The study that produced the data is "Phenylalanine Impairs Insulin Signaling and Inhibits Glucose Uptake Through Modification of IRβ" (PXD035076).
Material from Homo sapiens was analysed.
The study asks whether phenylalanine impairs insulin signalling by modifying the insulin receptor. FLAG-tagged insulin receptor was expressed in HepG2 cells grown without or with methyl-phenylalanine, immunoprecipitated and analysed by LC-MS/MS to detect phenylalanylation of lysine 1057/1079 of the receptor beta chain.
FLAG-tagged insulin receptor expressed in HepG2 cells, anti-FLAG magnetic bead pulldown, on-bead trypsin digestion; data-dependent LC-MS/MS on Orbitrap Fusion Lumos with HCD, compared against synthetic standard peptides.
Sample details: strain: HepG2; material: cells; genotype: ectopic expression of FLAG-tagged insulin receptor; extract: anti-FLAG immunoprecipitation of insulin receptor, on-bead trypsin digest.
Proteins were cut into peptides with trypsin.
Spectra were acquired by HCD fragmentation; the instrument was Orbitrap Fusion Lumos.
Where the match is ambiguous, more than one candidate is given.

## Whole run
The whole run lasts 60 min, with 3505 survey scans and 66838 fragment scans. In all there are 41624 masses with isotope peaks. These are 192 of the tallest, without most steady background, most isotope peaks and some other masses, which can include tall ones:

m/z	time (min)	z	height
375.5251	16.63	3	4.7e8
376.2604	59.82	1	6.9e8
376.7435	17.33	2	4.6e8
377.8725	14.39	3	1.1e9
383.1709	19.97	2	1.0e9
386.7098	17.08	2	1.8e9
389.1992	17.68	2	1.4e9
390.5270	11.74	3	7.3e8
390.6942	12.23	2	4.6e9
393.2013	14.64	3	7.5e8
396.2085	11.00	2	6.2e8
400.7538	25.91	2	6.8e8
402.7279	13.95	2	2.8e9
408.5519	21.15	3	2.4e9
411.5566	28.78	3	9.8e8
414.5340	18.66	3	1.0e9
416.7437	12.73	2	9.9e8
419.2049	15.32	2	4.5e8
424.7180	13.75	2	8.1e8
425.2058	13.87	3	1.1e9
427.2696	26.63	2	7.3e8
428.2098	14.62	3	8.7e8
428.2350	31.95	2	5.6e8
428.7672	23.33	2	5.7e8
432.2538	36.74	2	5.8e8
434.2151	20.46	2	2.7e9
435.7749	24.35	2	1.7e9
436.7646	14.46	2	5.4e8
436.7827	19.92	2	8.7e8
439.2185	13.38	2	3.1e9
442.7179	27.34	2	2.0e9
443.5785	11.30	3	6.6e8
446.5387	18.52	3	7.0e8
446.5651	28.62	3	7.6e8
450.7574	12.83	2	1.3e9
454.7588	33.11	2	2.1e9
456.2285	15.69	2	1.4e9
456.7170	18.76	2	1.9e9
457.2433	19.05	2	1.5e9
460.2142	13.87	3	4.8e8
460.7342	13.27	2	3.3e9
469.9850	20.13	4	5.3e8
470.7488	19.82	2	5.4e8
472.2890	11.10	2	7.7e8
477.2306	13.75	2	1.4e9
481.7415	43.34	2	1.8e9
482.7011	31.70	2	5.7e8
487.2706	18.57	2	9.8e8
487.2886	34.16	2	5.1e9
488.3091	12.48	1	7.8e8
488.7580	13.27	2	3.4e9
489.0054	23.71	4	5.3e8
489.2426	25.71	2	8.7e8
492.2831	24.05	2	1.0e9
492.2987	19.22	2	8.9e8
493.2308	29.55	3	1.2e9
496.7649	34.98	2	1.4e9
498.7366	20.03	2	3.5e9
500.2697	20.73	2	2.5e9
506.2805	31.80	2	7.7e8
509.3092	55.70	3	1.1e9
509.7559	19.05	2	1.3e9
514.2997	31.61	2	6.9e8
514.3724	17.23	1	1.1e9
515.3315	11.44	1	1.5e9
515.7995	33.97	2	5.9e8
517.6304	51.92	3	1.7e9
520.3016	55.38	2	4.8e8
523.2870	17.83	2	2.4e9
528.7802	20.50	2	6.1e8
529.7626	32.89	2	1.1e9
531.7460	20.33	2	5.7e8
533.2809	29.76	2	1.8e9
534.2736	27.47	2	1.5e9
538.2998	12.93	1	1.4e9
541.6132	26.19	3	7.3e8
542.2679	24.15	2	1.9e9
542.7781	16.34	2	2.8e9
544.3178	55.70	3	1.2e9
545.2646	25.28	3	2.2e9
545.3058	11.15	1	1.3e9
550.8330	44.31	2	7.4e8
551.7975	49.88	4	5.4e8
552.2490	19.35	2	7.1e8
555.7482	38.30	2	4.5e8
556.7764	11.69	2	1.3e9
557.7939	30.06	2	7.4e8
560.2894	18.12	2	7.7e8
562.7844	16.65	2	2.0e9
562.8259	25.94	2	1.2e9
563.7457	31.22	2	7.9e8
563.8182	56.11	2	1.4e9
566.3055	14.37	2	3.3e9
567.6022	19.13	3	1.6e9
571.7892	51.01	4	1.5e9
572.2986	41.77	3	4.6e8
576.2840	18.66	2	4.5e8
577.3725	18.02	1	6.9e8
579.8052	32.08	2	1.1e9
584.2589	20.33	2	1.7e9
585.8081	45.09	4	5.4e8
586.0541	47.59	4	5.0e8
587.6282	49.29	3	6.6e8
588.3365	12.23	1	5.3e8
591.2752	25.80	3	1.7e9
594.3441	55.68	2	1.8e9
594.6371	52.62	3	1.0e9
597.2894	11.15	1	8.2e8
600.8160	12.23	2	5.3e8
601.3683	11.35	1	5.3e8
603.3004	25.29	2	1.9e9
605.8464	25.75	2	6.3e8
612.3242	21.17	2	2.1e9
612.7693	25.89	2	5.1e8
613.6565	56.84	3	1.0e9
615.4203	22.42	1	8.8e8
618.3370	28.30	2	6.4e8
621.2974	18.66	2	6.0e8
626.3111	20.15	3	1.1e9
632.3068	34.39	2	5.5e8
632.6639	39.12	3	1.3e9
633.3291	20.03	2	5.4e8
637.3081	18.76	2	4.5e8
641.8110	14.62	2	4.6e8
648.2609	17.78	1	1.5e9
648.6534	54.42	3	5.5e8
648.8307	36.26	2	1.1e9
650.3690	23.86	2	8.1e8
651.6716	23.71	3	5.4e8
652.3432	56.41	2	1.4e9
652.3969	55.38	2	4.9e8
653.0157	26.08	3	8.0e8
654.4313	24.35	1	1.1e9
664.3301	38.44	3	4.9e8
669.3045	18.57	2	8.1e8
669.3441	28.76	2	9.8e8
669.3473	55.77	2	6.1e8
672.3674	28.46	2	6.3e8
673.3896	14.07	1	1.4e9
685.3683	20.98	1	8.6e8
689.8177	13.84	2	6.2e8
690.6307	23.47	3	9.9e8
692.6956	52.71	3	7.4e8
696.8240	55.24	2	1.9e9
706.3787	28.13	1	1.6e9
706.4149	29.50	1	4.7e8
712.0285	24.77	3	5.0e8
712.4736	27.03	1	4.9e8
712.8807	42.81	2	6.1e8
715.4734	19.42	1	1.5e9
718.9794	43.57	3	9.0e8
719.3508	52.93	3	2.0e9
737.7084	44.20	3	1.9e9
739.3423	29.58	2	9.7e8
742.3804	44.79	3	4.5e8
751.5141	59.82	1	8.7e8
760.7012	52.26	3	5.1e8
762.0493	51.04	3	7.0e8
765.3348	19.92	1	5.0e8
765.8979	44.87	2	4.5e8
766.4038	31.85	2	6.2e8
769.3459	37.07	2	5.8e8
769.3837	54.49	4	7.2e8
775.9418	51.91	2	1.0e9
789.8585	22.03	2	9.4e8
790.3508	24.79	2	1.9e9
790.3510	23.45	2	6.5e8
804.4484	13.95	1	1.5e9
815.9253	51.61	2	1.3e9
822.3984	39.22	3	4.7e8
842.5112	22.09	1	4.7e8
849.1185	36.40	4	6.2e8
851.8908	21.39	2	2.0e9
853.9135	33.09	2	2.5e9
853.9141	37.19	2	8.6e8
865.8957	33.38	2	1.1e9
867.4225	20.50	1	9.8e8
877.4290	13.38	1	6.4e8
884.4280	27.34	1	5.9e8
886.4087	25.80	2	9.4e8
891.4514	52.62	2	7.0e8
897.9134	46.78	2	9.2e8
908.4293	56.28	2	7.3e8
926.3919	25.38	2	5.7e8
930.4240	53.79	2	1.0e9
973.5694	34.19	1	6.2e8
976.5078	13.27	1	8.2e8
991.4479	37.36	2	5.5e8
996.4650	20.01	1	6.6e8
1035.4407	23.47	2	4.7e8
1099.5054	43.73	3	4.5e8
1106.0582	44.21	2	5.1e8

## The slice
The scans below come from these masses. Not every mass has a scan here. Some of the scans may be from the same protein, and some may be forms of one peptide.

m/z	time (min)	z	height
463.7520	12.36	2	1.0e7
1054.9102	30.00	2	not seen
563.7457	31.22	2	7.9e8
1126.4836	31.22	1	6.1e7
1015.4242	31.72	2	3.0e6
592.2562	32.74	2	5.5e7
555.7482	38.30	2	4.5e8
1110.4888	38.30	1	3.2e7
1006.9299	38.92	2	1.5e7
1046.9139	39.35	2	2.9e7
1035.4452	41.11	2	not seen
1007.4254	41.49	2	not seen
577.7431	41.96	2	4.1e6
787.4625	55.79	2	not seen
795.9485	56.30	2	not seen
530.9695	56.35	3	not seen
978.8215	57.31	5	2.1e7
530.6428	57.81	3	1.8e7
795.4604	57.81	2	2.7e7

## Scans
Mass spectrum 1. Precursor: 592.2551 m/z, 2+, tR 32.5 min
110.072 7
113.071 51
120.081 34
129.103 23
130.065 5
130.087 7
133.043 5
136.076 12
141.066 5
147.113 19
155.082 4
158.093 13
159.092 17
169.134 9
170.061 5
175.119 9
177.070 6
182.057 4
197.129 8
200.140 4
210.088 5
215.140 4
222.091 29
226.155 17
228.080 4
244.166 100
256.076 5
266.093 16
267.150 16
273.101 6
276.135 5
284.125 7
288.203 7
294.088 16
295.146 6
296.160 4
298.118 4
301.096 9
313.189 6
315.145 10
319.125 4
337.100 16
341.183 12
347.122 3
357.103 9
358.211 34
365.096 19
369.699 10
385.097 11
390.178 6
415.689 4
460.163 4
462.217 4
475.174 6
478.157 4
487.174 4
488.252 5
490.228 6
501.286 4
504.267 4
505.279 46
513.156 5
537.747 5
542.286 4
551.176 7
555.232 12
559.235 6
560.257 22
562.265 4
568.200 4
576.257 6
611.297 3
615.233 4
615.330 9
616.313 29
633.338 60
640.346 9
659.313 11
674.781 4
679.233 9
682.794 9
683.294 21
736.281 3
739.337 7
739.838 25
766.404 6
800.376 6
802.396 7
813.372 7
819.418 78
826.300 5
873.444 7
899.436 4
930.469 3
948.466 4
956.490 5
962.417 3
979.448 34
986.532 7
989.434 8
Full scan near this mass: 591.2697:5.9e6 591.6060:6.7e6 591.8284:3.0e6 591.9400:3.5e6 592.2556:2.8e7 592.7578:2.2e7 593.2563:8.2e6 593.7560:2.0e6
Best match: [+57.0215]-M[+15.9949]C[+57.0215]WQFNPK, probability 90%
Peaks accounted for:
147.11 y1 +K
244.17 y2 +P
358.21 y3 +N
505.28 y4 +F
633.34 y5 +Q
819.42 y6 +W
979.45 y7 +C[+57.0215]
490.23 y7^2
365.10 b2 +[+57.0215]-M[+15.9949]C[+57.0215]
551.18 b3 +W
679.23 b4 +Q
826.30 b5 +F
129.10 y1-H2O
130.09 y1-NH3
226.16 y2-H2O
341.18 y3-NH3
488.25 y4-NH3
616.31 y5-NH3
802.40 y6-NH3
962.42 y7-NH3
301.10 b2-CH4SO
487.17 b3-CH4SO
615.23 b4-CH4SO
177.07 a1
337.10 a2
560.26 precursor-CH4SO^2
276.14 int. QF
315.15 int. WQ
390.18 int. QFN
462.22 int. WQF
475.17 int. C[+57.0215]WQ
576.26 int. WQFN
120.08 imm F
133.04 imm C(cam)
159.09 imm W

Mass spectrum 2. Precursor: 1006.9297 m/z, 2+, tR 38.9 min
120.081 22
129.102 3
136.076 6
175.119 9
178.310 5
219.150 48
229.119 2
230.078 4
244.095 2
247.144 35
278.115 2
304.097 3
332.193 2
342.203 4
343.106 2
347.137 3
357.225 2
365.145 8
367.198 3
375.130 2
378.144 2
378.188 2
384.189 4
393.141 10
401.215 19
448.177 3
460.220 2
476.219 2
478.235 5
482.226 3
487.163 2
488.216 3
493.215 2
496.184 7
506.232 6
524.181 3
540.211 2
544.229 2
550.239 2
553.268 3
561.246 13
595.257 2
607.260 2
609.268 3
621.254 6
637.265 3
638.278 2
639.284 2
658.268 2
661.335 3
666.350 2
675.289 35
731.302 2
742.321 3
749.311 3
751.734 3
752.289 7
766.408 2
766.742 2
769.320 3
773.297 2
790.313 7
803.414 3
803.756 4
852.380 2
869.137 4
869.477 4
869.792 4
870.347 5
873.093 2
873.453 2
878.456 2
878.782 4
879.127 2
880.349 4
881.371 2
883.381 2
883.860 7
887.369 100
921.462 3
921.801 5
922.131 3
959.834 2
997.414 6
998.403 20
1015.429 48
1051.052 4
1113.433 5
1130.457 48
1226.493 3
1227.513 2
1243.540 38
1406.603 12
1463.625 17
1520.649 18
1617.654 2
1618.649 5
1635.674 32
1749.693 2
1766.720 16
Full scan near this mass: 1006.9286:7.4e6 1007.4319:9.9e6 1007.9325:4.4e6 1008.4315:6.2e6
Best match: FVMDGGYLDQPDNC[+57.0215]PER, probability 99%
Peaks accounted for:
175.12 y1 +R
401.22 y3 +PE
561.25 y4 +C[+57.0215]
675.29 y5 +N
790.31 y6 +D
887.37 y7 +P
1015.43 y8 +Q
1130.46 y9 +D
1243.54 y10 +L
1406.60 y11 +Y
1463.63 y12 +G
1520.65 y13 +G
1635.67 y14 +D
1766.72 y15 +M
883.86 y15^2
247.14 b2 +FV
378.19 b3 +M
493.22 b4 +D
550.24 b5 +G
607.26 b6 +G
384.19 y3-NH3
658.27 y5-NH3
773.30 y6-NH3
870.35 y7-NH3
997.41 y8-H2O
1113.43 y9-NH3
1617.65 y14-H2O
1618.65 y14-NH3
1749.69 y15-NH3
219.15 a2
229.12 int. LD
230.08 int. DN
244.10 int. DQ
278.12 int. GGY
304.10 int. MDG
393.14 int. DGGY
487.16 int. PDNC[+57.0215]
120.08 imm F
136.08 imm Y

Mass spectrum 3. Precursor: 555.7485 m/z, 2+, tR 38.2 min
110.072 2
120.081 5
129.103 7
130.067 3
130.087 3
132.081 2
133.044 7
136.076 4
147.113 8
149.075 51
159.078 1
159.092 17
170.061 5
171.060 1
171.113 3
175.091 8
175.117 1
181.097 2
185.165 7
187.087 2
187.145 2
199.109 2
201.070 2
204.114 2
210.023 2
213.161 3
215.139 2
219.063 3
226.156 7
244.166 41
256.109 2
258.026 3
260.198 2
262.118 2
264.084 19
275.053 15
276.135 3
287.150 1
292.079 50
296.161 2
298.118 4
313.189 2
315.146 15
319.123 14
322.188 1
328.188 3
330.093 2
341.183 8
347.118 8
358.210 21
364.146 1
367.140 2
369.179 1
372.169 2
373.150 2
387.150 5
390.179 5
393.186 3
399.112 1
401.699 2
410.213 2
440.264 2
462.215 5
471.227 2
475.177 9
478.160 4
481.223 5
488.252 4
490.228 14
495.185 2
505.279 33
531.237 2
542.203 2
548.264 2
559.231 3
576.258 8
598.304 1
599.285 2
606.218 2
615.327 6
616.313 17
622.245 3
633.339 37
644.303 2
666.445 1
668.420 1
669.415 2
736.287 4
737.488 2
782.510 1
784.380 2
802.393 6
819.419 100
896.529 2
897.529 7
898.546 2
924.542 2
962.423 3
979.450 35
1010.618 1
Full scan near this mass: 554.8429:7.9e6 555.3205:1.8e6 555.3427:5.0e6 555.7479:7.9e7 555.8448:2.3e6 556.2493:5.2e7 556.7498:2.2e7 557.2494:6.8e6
Compared with scan 1, this peptide measures about 73.01 Da lighter. Recurring here: scan 1's y1, y2, y3, y4, y5, y6, y7 and y7^2. Moved by the same mass: that scan's b2 to 292.08, b3 to 478.16, b4 to 606.22.
Best match: MC[+57.0215]WQFNPK, probability 99%
Peaks accounted for:
147.11 y1 +K
244.17 y2 +P
358.21 y3 +N
505.28 y4 +F
633.34 y5 +Q
819.42 y6 +W
410.21 y6^2
979.45 y7 +C[+57.0215]
490.23 y7^2
292.08 b2 +MC[+57.0215]
478.16 b3 +W
606.22 b4 +Q
129.10 y1-H2O
130.09 y1-NH3
226.16 y2-H2O
341.18 y3-NH3
488.25 y4-NH3
616.31 y5-NH3
802.39 y6-NH3
401.70 y6-NH3^2
962.42 y7-NH3
264.08 a2
262.12 int. FN
276.14 int. QF
287.15 int. WQ-CO
315.15 int. WQ
319.12 int. C[+57.0215]W-CO
347.12 int. C[+57.0215]W
390.18 int. QFN
462.22 int. WQF
475.18 int. C[+57.0215]WQ
576.26 int. WQFN
622.25 int. C[+57.0215]WQF
120.08 imm F
133.04 imm C(cam)
159.09 imm W

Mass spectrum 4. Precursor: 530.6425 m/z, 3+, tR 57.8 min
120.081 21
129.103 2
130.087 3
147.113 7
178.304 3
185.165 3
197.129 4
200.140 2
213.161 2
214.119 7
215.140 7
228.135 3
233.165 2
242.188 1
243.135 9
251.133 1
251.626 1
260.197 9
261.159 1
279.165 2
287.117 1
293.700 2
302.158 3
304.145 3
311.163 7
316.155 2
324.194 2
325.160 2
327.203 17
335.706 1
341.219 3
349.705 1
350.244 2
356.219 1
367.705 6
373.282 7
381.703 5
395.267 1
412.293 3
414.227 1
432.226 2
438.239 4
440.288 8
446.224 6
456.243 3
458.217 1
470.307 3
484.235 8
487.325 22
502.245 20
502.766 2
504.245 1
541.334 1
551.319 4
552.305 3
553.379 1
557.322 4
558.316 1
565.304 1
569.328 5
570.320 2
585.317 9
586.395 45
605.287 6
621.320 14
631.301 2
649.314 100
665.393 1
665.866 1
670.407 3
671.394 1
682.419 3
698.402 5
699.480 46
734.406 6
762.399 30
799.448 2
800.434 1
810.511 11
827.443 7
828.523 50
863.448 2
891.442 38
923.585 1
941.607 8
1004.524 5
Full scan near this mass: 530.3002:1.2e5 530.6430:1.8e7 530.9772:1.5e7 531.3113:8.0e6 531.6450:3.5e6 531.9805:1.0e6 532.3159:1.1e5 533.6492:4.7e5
Best match: M[+15.9949]RPTFLEIVNLLK, probability 99%
Peaks accounted for:
147.11 y1 +K
260.20 y2 +L
373.28 y3 +L
487.33 y4 +N
586.40 y5 +V
293.70 y5^2
699.48 y6 +I
350.24 y6^2
828.52 y7 +E
941.61 y8 +L
304.15 b2 +M[+15.9949]R
502.25 b4 +PT
251.63 b4^2
649.31 b5 +F
325.16 b5^2
762.40 b6 +L
381.70 b6^2
891.44 b7 +E
446.22 b7^2
1004.52 b8 +I
502.77 b8^2
552.31 b9^2 +V
665.87 b11^2 +NL
129.10 y1-H2O
130.09 y1-NH3
242.19 y2-H2O
810.51 y7-H2O
287.12 b2-NH3
484.24 b4-H2O
585.32 b5-CH4SO
631.30 b5-H2O
316.16 b5-H2O^2
698.40 b6-CH4SO
827.44 b7-CH4SO
621.32 a5
734.41 a6
863.45 a7
185.17 int. IV-CO
200.14 int. NL-CO
213.16 int. IV
214.12 int. VN
215.14 int. LE-CO
228.14 int. NL
233.17 int. FL-CO
243.14 int. LE
261.16 int. FL
327.20 int. IVN
341.22 int. NLL
356.22 int. LEI
440.29 int. IVNL
456.24 int. EIVN
120.08 imm F

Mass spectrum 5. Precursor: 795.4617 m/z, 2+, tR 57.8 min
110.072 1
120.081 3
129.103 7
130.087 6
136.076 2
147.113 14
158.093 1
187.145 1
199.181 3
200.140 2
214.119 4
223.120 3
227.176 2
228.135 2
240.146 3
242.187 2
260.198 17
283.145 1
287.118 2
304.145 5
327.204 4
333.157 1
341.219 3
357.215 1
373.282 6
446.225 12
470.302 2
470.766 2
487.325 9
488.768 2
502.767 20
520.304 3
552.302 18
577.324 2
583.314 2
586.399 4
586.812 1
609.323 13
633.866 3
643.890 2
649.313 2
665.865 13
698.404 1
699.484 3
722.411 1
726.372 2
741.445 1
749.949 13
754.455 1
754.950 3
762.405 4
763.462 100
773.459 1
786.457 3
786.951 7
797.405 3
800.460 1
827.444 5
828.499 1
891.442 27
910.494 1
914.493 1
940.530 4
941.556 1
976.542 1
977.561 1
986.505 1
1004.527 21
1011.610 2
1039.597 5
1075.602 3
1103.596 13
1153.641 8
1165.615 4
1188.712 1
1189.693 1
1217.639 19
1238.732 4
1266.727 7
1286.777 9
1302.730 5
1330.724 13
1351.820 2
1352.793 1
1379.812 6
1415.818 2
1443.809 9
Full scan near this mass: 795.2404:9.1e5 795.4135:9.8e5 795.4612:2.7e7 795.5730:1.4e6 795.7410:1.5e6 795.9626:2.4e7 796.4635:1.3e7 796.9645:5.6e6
Same neutral mass as scan 4, at another charge and at about the same time. Shared peaks include scan 4's b9^2, b11^2, y1, y2, y3, y4, y5 and y6.
Best match: M[+15.9949]RPTFLEIVNLLK, probability 99%
Peaks accounted for:
147.11 y1 +K
260.20 y2 +L
373.28 y3 +L
487.33 y4 +N
586.40 y5 +V
699.48 y6 +I
1286.78 y11
643.89 y11^2
304.15 b2 +M[+15.9949]R
649.31 b5 +PTF
762.41 b6 +L
891.44 b7 +E
446.23 b7^2
1004.53 b8 +I
502.77 b8^2
1103.60 b9 +V
552.30 b9^2
1217.64 b10 +N
609.32 b10^2
1330.72 b11 +L
665.87 b11^2
1443.81 b12 +L
722.41 b12^2
129.10 y1-H2O
130.09 y1-NH3
242.19 y2-H2O
470.30 y4-NH3
240.15 b2-CH4SO
287.12 b2-NH3
698.40 b6-CH4SO
827.44 b7-CH4SO
940.53 b8-CH4SO
1039.60 b9-CH4SO
1153.64 b10-CH4SO
1266.73 b11-CH4SO
1379.81 b12-CH4SO
1075.60 a9
1302.73 a11
1415.82 a12
763.46 precursor-CH4SO^2
786.46 precursor-H2O^2
786.95 precursor-NH3^2
199.18 int. LL-CO
200.14 int. NL-CO
214.12 int. VN
227.18 int. LL
228.14 int. NL
327.20 int. IVN
341.22 int. NLL
120.08 imm F

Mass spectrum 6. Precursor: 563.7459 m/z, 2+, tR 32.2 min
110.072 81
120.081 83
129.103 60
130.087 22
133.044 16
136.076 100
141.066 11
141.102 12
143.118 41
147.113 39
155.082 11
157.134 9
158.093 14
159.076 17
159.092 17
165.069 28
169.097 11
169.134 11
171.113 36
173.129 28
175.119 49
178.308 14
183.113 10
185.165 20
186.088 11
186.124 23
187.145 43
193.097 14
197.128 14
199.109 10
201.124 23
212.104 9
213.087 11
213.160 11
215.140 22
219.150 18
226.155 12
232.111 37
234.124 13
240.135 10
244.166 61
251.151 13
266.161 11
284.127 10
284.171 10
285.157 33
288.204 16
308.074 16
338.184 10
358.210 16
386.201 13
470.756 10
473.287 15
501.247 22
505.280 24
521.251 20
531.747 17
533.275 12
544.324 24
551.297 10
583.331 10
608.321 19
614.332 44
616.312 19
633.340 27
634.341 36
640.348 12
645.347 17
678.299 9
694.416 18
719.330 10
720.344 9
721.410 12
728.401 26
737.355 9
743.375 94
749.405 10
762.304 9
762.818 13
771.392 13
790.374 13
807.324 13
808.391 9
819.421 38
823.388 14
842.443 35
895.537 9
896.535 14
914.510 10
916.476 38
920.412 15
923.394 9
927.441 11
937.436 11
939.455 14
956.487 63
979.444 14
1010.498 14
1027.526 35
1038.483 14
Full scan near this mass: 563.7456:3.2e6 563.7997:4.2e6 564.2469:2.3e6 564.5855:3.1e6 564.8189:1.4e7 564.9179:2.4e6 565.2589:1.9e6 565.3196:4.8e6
Compared with scan 1, this peptide measures about 57.02 Da lighter. Recurring here: that scan's y1, y2, y3, y4, y5, y6 and y7. Shifted by that mass: scan 1's b2 to 308.07.
Best match: M[+15.9949]C[+57.0215]WQFNPK, probability 99%
Peaks accounted for:
147.11 y1 +K
244.17 y2 +P
358.21 y3 +N
505.28 y4 +F
633.34 y5 +Q
819.42 y6 +W
979.44 y7 +C[+57.0215]
308.07 b2 +M[+15.9949]C[+57.0215]
129.10 y1-H2O
130.09 y1-NH3
226.16 y2-H2O
616.31 y5-NH3
531.75 precursor-CH4SO^2
120.08 imm F
133.04 imm C(cam)
159.09 imm W
Apparently also in the isolation window: VANVELYYR/2 at m/z 563.80, with b2 171.11, y1 175.12, b3 285.16, y2 338.18, y3 501.25, y4 614.33, y5 743.38, y6 842.44, y7 956.49, y8 1027.53

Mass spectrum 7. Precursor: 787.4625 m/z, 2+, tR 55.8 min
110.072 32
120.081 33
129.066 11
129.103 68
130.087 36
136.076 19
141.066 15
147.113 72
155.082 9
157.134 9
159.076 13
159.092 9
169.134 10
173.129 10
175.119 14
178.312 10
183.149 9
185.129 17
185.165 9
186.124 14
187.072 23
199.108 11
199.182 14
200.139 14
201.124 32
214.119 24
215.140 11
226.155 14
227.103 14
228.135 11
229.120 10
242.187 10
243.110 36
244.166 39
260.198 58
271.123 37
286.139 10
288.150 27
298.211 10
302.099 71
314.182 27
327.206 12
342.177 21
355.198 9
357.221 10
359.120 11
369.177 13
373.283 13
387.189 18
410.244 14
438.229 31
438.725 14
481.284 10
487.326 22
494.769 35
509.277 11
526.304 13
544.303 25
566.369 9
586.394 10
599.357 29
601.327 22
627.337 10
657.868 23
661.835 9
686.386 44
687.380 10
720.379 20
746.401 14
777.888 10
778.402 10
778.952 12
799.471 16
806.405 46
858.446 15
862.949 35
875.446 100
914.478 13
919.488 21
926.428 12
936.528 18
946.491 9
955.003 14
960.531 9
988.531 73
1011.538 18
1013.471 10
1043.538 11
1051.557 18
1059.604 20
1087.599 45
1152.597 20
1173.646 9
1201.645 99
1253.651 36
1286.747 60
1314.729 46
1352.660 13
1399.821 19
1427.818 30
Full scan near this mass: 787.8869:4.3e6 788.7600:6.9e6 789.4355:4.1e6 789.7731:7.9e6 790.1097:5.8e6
Against scan 4, this peptide measures about 16.00 Da lighter. Shared peaks include that scan's y1, y2, y3, y4 and y5. Shifted by that mass, divided by the ion's charge: scan 4's b2 to 288.15, b6 to 746.40, b7 to 875.45, b7^2 to 438.23, b8 to 988.53.
Best match: MRPTFLEIVNLLK, probability 99%
Peaks accounted for:
147.11 y1 +K
260.20 y2 +L
373.28 y3 +L
487.33 y4 +N
586.39 y5 +V
288.15 b2 +MR
746.40 b6
875.45 b7 +E
438.23 b7^2
988.53 b8 +I
494.77 b8^2
1087.60 b9 +V
544.30 b9^2
1201.65 b10 +N
601.33 b10^2
1314.73 b11 +L
657.87 b11^2
1427.82 b12 +L
129.10 y1-H2O
130.09 y1-NH3
242.19 y2-H2O
271.12 b2-NH3
960.53 a8
1059.60 a9
1173.65 a10
1399.82 a12
778.95 precursor-NH3^2
186.12 int. VN-CO
199.11 int. PT
200.14 int. NL-CO
214.12 int. VN
228.14 int. NL
120.08 imm F

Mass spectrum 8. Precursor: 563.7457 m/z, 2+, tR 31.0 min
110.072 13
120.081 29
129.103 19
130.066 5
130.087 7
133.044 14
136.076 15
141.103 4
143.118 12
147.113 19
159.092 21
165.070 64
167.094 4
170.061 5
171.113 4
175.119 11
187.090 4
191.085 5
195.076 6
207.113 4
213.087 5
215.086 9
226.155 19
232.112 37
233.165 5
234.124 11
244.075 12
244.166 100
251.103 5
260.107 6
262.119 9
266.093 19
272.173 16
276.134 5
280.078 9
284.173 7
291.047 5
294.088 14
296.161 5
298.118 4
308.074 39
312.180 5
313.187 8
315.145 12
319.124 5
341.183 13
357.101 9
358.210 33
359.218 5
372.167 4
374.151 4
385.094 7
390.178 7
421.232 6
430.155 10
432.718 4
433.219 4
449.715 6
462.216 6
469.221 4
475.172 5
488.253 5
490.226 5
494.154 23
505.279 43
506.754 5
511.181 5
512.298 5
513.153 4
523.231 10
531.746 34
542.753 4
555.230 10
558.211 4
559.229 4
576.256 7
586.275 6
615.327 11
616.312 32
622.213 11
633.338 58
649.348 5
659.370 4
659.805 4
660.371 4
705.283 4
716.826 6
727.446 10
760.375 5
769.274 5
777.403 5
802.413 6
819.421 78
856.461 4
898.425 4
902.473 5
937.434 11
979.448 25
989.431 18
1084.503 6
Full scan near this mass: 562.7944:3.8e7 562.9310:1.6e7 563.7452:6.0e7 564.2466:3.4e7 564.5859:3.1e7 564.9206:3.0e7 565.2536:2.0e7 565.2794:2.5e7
The same precursor as scan 6. Shared peaks include scan 6's b2, y1, y2, y3, y4, y5, y6 and y7.
Best match: M[+15.9949]C[+57.0215]WQFNPK, probability 99%
Peaks accounted for:
147.11 y1 +K
244.17 y2 +P
358.21 y3 +N
505.28 y4 +F
633.34 y5 +Q
819.42 y6 +W
979.45 y7 +C[+57.0215]
490.23 y7^2
308.07 b2 +M[+15.9949]C[+57.0215]
494.15 b3 +W
622.21 b4 +Q
769.27 b5 +F
129.10 y1-H2O
130.09 y1-NH3
226.16 y2-H2O
341.18 y3-NH3
488.25 y4-NH3
616.31 y5-NH3
244.08 b2-CH4SO
430.16 b3-CH4SO
558.21 b4-CH4SO
705.28 b5-CH4SO
280.08 a2
531.75 precursor-CH4SO^2
555.23 precursor-NH3^2
234.12 int. FN-CO
262.12 int. FN
276.13 int. QF
315.15 int. WQ
390.18 int. QFN
462.22 int. WQF
576.26 int. WQFN
120.08 imm F
133.04 imm C(cam)
159.09 imm W
Apparently also in the isolation window: C[+57.0215]VNFSFC[+57.0215]QDLHHK/3 at m/z 564.59, with b2 260.11, y2 284.17, b3 374.15, y3 421.23, y5 649.35, y6 777.40, y7 937.43, y8 1084.50

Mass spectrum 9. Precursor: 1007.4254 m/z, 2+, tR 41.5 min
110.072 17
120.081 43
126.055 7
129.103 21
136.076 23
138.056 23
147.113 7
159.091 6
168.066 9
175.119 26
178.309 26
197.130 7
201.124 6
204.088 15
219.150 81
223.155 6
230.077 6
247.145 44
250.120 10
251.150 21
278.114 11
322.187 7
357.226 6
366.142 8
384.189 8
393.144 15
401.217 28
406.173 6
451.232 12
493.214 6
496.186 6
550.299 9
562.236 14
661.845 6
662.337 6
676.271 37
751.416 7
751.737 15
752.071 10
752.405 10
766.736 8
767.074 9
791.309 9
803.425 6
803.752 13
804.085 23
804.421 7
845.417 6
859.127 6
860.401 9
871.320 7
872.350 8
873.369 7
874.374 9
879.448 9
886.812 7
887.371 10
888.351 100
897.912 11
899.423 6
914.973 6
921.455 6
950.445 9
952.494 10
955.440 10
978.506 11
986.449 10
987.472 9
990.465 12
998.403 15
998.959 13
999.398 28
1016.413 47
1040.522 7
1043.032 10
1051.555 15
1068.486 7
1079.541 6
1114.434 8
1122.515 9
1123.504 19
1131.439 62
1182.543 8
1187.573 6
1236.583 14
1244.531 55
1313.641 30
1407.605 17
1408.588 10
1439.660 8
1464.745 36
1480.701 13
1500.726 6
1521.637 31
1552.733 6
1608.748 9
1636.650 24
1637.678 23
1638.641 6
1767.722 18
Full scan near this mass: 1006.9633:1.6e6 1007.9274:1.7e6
Against scan 2, this peptide measures about 0.99 Da heavier. Recurring here: scan 2's b2, b4, y1 and y3. Moved by the same mass: that scan's y5 to 676.27, y6 to 791.31, y7 to 888.35, y8 to 1016.41, y9 to 1131.44.
Best match: FVMDGGYLDQPDN[+0.9840]C[+57.0215]PER, probability 98%
Peaks accounted for:
175.12 y1 +R
401.22 y3 +PE
676.27 y5 +N[+0.9840]C[+57.0215]
791.31 y6 +D
888.35 y7 +P
1016.41 y8 +Q
1131.44 y9 +D
1244.53 y10 +L
1407.61 y11 +Y
1521.64 y13 +GG
1636.65 y14 +D
1767.72 y15 +M
247.15 b2 +FV
493.21 b4 +MD
384.19 y3-NH3
871.32 y7-NH3
999.40 y8-NH3
219.15 a2
998.40 precursor-H2O^2
230.08 int. DGG
278.11 int. GGY
393.14 int. DGGY
120.08 imm F
136.08 imm Y

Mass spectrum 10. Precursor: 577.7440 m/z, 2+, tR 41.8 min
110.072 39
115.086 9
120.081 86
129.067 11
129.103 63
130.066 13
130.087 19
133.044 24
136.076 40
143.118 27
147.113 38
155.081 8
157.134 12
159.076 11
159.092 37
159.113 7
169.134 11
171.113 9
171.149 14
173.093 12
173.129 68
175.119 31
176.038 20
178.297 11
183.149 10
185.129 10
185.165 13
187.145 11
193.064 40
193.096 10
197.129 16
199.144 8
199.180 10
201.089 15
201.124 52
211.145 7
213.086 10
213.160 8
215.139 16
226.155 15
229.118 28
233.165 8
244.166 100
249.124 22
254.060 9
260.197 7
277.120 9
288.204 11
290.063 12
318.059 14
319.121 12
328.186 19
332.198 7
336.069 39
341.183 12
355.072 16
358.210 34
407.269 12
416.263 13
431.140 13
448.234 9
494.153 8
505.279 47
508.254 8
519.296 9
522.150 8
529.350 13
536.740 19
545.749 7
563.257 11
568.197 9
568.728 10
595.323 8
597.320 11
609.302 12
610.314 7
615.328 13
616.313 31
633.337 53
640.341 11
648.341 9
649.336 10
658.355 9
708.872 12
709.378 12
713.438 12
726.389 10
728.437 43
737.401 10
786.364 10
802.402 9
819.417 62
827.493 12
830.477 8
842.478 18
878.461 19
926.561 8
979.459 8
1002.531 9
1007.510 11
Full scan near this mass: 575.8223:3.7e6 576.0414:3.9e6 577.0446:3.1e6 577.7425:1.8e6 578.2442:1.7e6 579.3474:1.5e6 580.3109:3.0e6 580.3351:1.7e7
Relative to scan 6, this peptide measures about 28.00 Da heavier. Recurring here: scan 6's y1, y2, y3, y4, y5 and y6. Shifted by that mass: that scan's b2 to 336.07.
Best match: [+27.9949]-M[+15.9949]C[+57.0215]WQFNPK, probability 90%
Peaks accounted for:
147.11 y1 +K
244.17 y2 +P
358.21 y3 +N
505.28 y4 +F
633.34 y5 +Q
819.42 y6 +W
176.04 b1 +[+27.9949]-M[+15.9949]
336.07 b2 +C[+57.0215]
522.15 b3 +W
129.10 y1-H2O
130.09 y1-NH3
226.16 y2-H2O
341.18 y3-NH3
616.31 y5-NH3
318.06 b2-H2O
494.15 a3
120.08 imm F
133.04 imm C(cam)
159.09 imm W

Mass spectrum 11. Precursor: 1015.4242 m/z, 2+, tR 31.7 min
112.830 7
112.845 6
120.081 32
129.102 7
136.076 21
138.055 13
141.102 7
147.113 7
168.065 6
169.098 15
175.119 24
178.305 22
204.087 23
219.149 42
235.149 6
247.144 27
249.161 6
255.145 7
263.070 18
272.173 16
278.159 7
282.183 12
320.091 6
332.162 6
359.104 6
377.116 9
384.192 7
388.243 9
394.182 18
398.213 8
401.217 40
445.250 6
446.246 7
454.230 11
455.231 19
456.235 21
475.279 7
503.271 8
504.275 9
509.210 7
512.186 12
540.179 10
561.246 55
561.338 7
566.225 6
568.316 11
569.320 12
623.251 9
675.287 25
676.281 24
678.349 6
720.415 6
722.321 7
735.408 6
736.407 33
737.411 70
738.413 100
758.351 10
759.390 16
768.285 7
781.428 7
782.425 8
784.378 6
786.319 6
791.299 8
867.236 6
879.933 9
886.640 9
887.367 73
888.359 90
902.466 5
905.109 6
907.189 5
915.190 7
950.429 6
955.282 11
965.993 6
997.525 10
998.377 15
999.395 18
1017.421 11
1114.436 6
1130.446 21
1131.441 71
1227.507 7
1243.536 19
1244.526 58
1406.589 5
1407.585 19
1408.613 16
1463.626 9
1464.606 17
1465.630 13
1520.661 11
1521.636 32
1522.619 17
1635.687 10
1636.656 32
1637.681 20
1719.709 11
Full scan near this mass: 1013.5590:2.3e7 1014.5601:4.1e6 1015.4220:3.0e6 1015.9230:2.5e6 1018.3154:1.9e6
Relative to scan 9, this peptide measures about 16.00 Da heavier. Recurring here: that scan's y5, y6, y7, y9, y10, y11, y13 and y14. Shifted by that mass: that scan's b4 to 509.21.
Best match: FVM[+15.9949]DGGYLDQPDN[+0.9840]C[+57.0215]PER, probability 95%
Peaks accounted for:
175.12 y1 +R
401.22 y3 +PE
561.25 y4 +C[+57.0215]
676.28 y5 +N[+0.9840]
791.30 y6 +D
888.36 y7 +P
1131.44 y9 +DQ
1244.53 y10 +L
1407.59 y11 +Y
1464.61 y12 +G
1521.64 y13 +G
1636.66 y14 +D
247.14 b2 +FV
394.18 b3 +M[+15.9949]
509.21 b4 +D
566.23 b5 +G
623.25 b6 +G
786.32 b7 +Y
384.19 y3-NH3
999.40 y8-NH3
1227.51 y10-NH3
722.32 b7-CH4SO
950.43 b9-CH4SO
219.15 a2
320.09 int. M[+15.9949]DG
377.12 int. M[+15.9949]DGG
454.23 int. LDQP
120.08 imm F
136.08 imm Y

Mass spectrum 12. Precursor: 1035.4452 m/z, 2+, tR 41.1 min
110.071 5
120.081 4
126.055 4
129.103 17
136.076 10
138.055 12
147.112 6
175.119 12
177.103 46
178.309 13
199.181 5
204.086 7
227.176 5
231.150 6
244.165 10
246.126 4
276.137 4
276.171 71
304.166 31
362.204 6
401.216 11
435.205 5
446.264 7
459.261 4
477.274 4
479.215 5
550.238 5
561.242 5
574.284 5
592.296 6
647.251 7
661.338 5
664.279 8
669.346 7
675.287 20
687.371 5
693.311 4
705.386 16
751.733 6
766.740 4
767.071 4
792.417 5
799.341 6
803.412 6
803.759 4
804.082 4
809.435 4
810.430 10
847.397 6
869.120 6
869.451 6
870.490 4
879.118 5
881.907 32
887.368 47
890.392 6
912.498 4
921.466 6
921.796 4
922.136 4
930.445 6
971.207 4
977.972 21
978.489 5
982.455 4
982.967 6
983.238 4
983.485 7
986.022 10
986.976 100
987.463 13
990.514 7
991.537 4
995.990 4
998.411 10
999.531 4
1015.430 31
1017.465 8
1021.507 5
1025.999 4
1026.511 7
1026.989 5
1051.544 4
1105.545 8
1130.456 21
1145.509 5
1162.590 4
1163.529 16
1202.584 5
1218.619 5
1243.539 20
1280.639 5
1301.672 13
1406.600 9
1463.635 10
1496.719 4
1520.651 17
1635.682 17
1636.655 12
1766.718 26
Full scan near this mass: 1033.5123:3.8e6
Compared with scan 2, this peptide measures about 57.03 Da heavier. Recurring here: scan 2's y7, y8, y9, y10, y11, y12, y13 and y14. Shifted by that mass: scan 2's b4 to 550.24, b6 to 664.28.
Best match: [+57.0215]-FVMDGGYLDQPDNC[+57.0215]PER, probability 60% / FVM[+57.0215]DGGYLDQPDNC[+57.0215]PER, probability 5%
Fragments explained for the leading candidate:
175.12 y1 +R
401.22 y3 +PE
561.24 y4 +C[+57.0215]
675.29 y5 +N
887.37 y7 +PD
1015.43 y8 +Q
1130.46 y9 +D
1243.54 y10 +L
1406.60 y11 +Y
1463.64 y12 +G
1520.65 y13 +G
1635.68 y14 +D
304.17 b2 +[+57.0215]-FV
435.21 b3 +M
550.24 b4 +D
664.28 b6 +GG
1766.72 b15
998.41 y8-NH3
177.10 a1
276.17 a2
120.08 imm F
136.08 imm Y

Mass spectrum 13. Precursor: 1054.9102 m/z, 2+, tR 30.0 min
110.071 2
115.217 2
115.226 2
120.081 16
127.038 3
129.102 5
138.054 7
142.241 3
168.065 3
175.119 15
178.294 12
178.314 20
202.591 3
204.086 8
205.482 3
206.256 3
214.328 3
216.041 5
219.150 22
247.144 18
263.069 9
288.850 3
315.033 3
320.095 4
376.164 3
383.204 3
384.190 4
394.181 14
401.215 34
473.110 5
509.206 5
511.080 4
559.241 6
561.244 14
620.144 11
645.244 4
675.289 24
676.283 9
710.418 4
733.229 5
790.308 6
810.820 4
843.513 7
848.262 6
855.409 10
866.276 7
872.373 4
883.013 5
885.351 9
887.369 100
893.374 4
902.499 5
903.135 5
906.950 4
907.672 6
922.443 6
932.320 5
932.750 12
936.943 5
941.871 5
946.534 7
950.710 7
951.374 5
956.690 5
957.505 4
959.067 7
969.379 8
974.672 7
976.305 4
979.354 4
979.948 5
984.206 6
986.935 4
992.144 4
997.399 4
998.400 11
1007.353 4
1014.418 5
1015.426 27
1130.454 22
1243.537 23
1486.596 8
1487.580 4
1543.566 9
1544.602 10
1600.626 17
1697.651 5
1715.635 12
Relative to scan 11, this peptide measures about 78.97 Da heavier. The peaks in common include that scan's b2, b3, b4, y1, y3 and y4. Moved by the same mass: that scan's y14 to 1715.64.
Best match: FVM[+15.9949]DGGY[+79.9663]LDQPDNC[+57.0215]PER, probability 99%
Peaks accounted for:
175.12 y1 +R
401.22 y3 +PE
561.24 y4 +C[+57.0215]
675.29 y5 +N
790.31 y6 +D
887.37 y7 +P
1015.43 y8 +Q
1130.45 y9 +D
1243.54 y10 +L
1715.64 y14
247.14 b2 +FV
394.18 b3 +M[+15.9949]
509.21 b4 +D
866.28 b7 +GGY[+79.9663]
979.35 b8 +L
383.20 y3-H2O
384.19 y3-NH3
998.40 y8-NH3
848.26 b7-H2O
219.15 a2
951.37 a8
263.07 int. M[+15.9949]D
473.11 int. DGGY[+79.9663]
120.08 imm F
216.04 imm Y(ph)

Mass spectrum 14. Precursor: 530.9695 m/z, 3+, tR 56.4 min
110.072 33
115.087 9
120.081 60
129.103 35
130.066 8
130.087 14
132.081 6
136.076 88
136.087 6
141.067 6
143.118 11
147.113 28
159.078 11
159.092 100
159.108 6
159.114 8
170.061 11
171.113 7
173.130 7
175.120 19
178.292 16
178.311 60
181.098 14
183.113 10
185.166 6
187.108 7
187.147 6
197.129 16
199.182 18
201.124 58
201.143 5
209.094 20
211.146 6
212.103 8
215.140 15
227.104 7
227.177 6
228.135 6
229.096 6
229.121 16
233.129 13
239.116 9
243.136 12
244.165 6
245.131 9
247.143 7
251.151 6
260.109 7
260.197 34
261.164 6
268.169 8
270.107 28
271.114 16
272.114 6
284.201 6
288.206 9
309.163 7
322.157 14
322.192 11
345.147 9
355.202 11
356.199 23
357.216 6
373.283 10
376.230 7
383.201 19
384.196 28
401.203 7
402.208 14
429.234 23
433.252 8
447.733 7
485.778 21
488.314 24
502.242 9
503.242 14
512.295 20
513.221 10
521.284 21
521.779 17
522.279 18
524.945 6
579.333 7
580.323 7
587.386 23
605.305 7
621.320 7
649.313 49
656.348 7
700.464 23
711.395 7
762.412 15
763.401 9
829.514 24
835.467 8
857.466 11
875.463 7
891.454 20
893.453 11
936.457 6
Relative to scan 5, the neutral mass is about 0.98 Da heavier. The peaks in common include scan 5's b5, b6, b7, y1, y2 and y3. Shifted by that mass: that scan's y4 to 488.31, y5 to 587.39, y6 to 700.46.
Best match: M[+15.9949]RPTFLEIVN[+0.9840]LLK, probability 98%
Peaks accounted for:
147.11 y1 +K
260.20 y2 +L
373.28 y3 +L
187.15 y3^2
488.31 y4 +N[+0.9840]
587.39 y5 +V
700.46 y6 +I
829.51 y7 +E
401.20 b3 +M[+15.9949]RP
502.24 b4 +T
649.31 b5 +F
762.41 b6 +L
891.45 b7 +E
129.10 y1-H2O
130.09 y1-NH3
120.08 imm F

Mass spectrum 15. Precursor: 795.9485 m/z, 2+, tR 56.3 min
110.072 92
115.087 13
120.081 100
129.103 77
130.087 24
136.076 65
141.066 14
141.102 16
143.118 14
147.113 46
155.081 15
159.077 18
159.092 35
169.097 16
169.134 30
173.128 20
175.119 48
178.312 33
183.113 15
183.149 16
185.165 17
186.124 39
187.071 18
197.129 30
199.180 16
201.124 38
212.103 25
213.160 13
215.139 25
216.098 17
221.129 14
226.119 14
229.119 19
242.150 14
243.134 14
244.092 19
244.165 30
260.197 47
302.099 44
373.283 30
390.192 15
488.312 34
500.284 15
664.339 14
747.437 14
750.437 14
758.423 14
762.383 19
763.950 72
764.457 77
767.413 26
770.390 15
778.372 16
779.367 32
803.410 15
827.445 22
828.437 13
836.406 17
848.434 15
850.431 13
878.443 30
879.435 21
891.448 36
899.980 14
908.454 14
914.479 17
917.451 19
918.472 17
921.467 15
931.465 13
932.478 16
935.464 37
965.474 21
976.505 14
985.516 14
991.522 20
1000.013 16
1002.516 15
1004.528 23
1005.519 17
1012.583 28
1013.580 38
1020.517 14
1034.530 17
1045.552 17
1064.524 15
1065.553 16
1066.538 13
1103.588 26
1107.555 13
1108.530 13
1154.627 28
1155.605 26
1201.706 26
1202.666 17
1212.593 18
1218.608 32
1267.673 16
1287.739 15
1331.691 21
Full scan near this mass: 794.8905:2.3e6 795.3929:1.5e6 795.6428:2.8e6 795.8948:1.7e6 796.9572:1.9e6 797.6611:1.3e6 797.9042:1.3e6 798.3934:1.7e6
Same neutral mass as scan 14, at another charge and at about the same time. The peaks in common include that scan's b7, y1, y2, y3 and y4.
Best match: M[+15.9949]RPTFLEIVN[+0.9840]LLK, probability 99%
Peaks accounted for:
147.11 y1 +K
260.20 y2 +L
373.28 y3 +L
488.31 y4 +N[+0.9840]
1287.74 y11
762.38 b6
891.45 b7 +E
1004.53 b8 +I
1103.59 b9 +V
1218.61 b10 +N[+0.9840]
1331.69 b11 +L
129.10 y1-H2O
130.09 y1-NH3
827.45 b7-CH4SO
1154.63 b10-CH4SO
763.95 precursor-CH4SO^2
120.08 imm F
764.46 precursor-CH4SO^2+i

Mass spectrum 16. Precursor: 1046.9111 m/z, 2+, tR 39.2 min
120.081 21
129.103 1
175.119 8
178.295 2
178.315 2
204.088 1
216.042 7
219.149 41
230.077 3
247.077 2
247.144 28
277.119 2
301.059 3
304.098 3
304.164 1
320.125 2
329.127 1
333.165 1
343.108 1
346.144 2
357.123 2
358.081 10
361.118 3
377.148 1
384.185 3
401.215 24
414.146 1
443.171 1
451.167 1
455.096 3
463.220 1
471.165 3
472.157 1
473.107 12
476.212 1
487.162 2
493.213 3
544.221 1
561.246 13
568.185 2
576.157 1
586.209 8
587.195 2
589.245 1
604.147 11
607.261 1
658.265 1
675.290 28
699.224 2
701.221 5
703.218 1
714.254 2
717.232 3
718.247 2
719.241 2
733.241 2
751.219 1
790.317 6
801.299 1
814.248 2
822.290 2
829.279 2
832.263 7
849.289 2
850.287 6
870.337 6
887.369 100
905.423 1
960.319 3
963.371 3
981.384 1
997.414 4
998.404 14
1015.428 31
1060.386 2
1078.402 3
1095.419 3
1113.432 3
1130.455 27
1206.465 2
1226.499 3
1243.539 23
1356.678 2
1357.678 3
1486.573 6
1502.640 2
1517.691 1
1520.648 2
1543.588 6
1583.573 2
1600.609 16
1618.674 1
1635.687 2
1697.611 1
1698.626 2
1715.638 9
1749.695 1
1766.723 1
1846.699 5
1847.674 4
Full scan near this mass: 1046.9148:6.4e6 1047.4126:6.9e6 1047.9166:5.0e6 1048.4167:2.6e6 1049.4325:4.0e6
Relative to scan 13, the neutral mass is about 16.00 Da lighter. Recurring here: that scan's y4, y5, y6, y7, y8, y9, y10 and y14. Shifted by that mass: that scan's b4 to 493.21, b7 to 850.29, b8 to 963.37.
Best match: FVMDGGY[+79.9663]LDQPDNC[+57.0215]PER, probability 99%
Peaks accounted for:
175.12 y1 +R
304.16 y2 +E
401.22 y3 +P
561.25 y4 +C[+57.0215]
675.29 y5 +N
790.32 y6 +D
887.37 y7 +P
1015.43 y8 +Q
1130.46 y9 +D
1243.54 y10 +L
1486.57 y11 +Y[+79.9663]
1543.59 y12 +G
1600.61 y13 +G
1715.64 y14 +D
247.14 b2 +FV
493.21 b4 +MD
607.26 b6 +GG
850.29 b7 +Y[+79.9663]
963.37 b8 +L
1078.40 b9 +D
1206.47 b10 +Q
384.19 y3-NH3
544.22 y4-NH3
658.27 y5-NH3
870.34 y7-NH3
997.41 y8-H2O
998.40 y8-NH3
1113.43 y9-NH3
1698.63 y14-NH3
589.25 b6-H2O
1060.39 b9-H2O
219.15 a2
822.29 a7
230.08 int. DN
247.08 int. MD
301.06 int. GY[+79.9663]
304.10 int. MDG
329.13 int. Y[+79.9663]L-CO
346.14 int. VMD
357.12 int. Y[+79.9663]L
358.08 int. GGY[+79.9663]
361.12 int. MDGG
414.15 int. GY[+79.9663]L
471.17 int. GGY[+79.9663]L
473.11 int. DGGY[+79.9663]
487.16 int. PDNC[+57.0215]
120.08 imm F
216.04 imm Y(ph)

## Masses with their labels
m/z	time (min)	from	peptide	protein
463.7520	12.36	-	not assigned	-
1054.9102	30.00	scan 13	FVM[+15.9949]DGGY[+79.9663]LDQPDNC[+57.0215]PER	INSR
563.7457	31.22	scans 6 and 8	M[+15.9949]C[+57.0215]WQFNPK	INSR
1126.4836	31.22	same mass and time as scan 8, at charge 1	M[+15.9949]C[+57.0215]WQFNPK	INSR
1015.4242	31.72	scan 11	FVM[+15.9949]DGGYLDQPDN[+0.9840]C[+57.0215]PER	INSR
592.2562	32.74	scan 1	[+57.0215]-M[+15.9949]C[+57.0215]WQFNPK	INSR
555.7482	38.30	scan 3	MC[+57.0215]WQFNPK	INSR
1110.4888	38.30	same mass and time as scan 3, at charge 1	MC[+57.0215]WQFNPK	INSR
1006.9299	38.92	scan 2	FVMDGGYLDQPDNC[+57.0215]PER	INSR
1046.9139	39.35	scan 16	FVMDGGY[+79.9663]LDQPDNC[+57.0215]PER	INSR
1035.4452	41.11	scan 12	[+57.0215]-FVMDGGYLDQPDNC[+57.0215]PER (uncertain)	INSR, if the peptide is right
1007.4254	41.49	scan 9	FVMDGGYLDQPDN[+0.9840]C[+57.0215]PER	INSR
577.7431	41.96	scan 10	[+27.9949]-M[+15.9949]C[+57.0215]WQFNPK	INSR
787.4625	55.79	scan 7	MRPTFLEIVNLLK	INSR
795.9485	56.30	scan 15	M[+15.9949]RPTFLEIVN[+0.9840]LLK	INSR
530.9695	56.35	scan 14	M[+15.9949]RPTFLEIVN[+0.9840]LLK	INSR
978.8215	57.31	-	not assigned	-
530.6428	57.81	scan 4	M[+15.9949]RPTFLEIVNLLK	INSR
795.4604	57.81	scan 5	M[+15.9949]RPTFLEIVNLLK	INSR

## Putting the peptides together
- Scans 1, 2, 3, 4, 5, 6, 7, 8, 9, 10, 11, 13, 14, 15 and 16: 3 peptides of Insulin receptor (INSR, P06213). These scans cover residues 1248-1264 and 1271-1291 of its 1382 residues. Scan 12 may belong here too.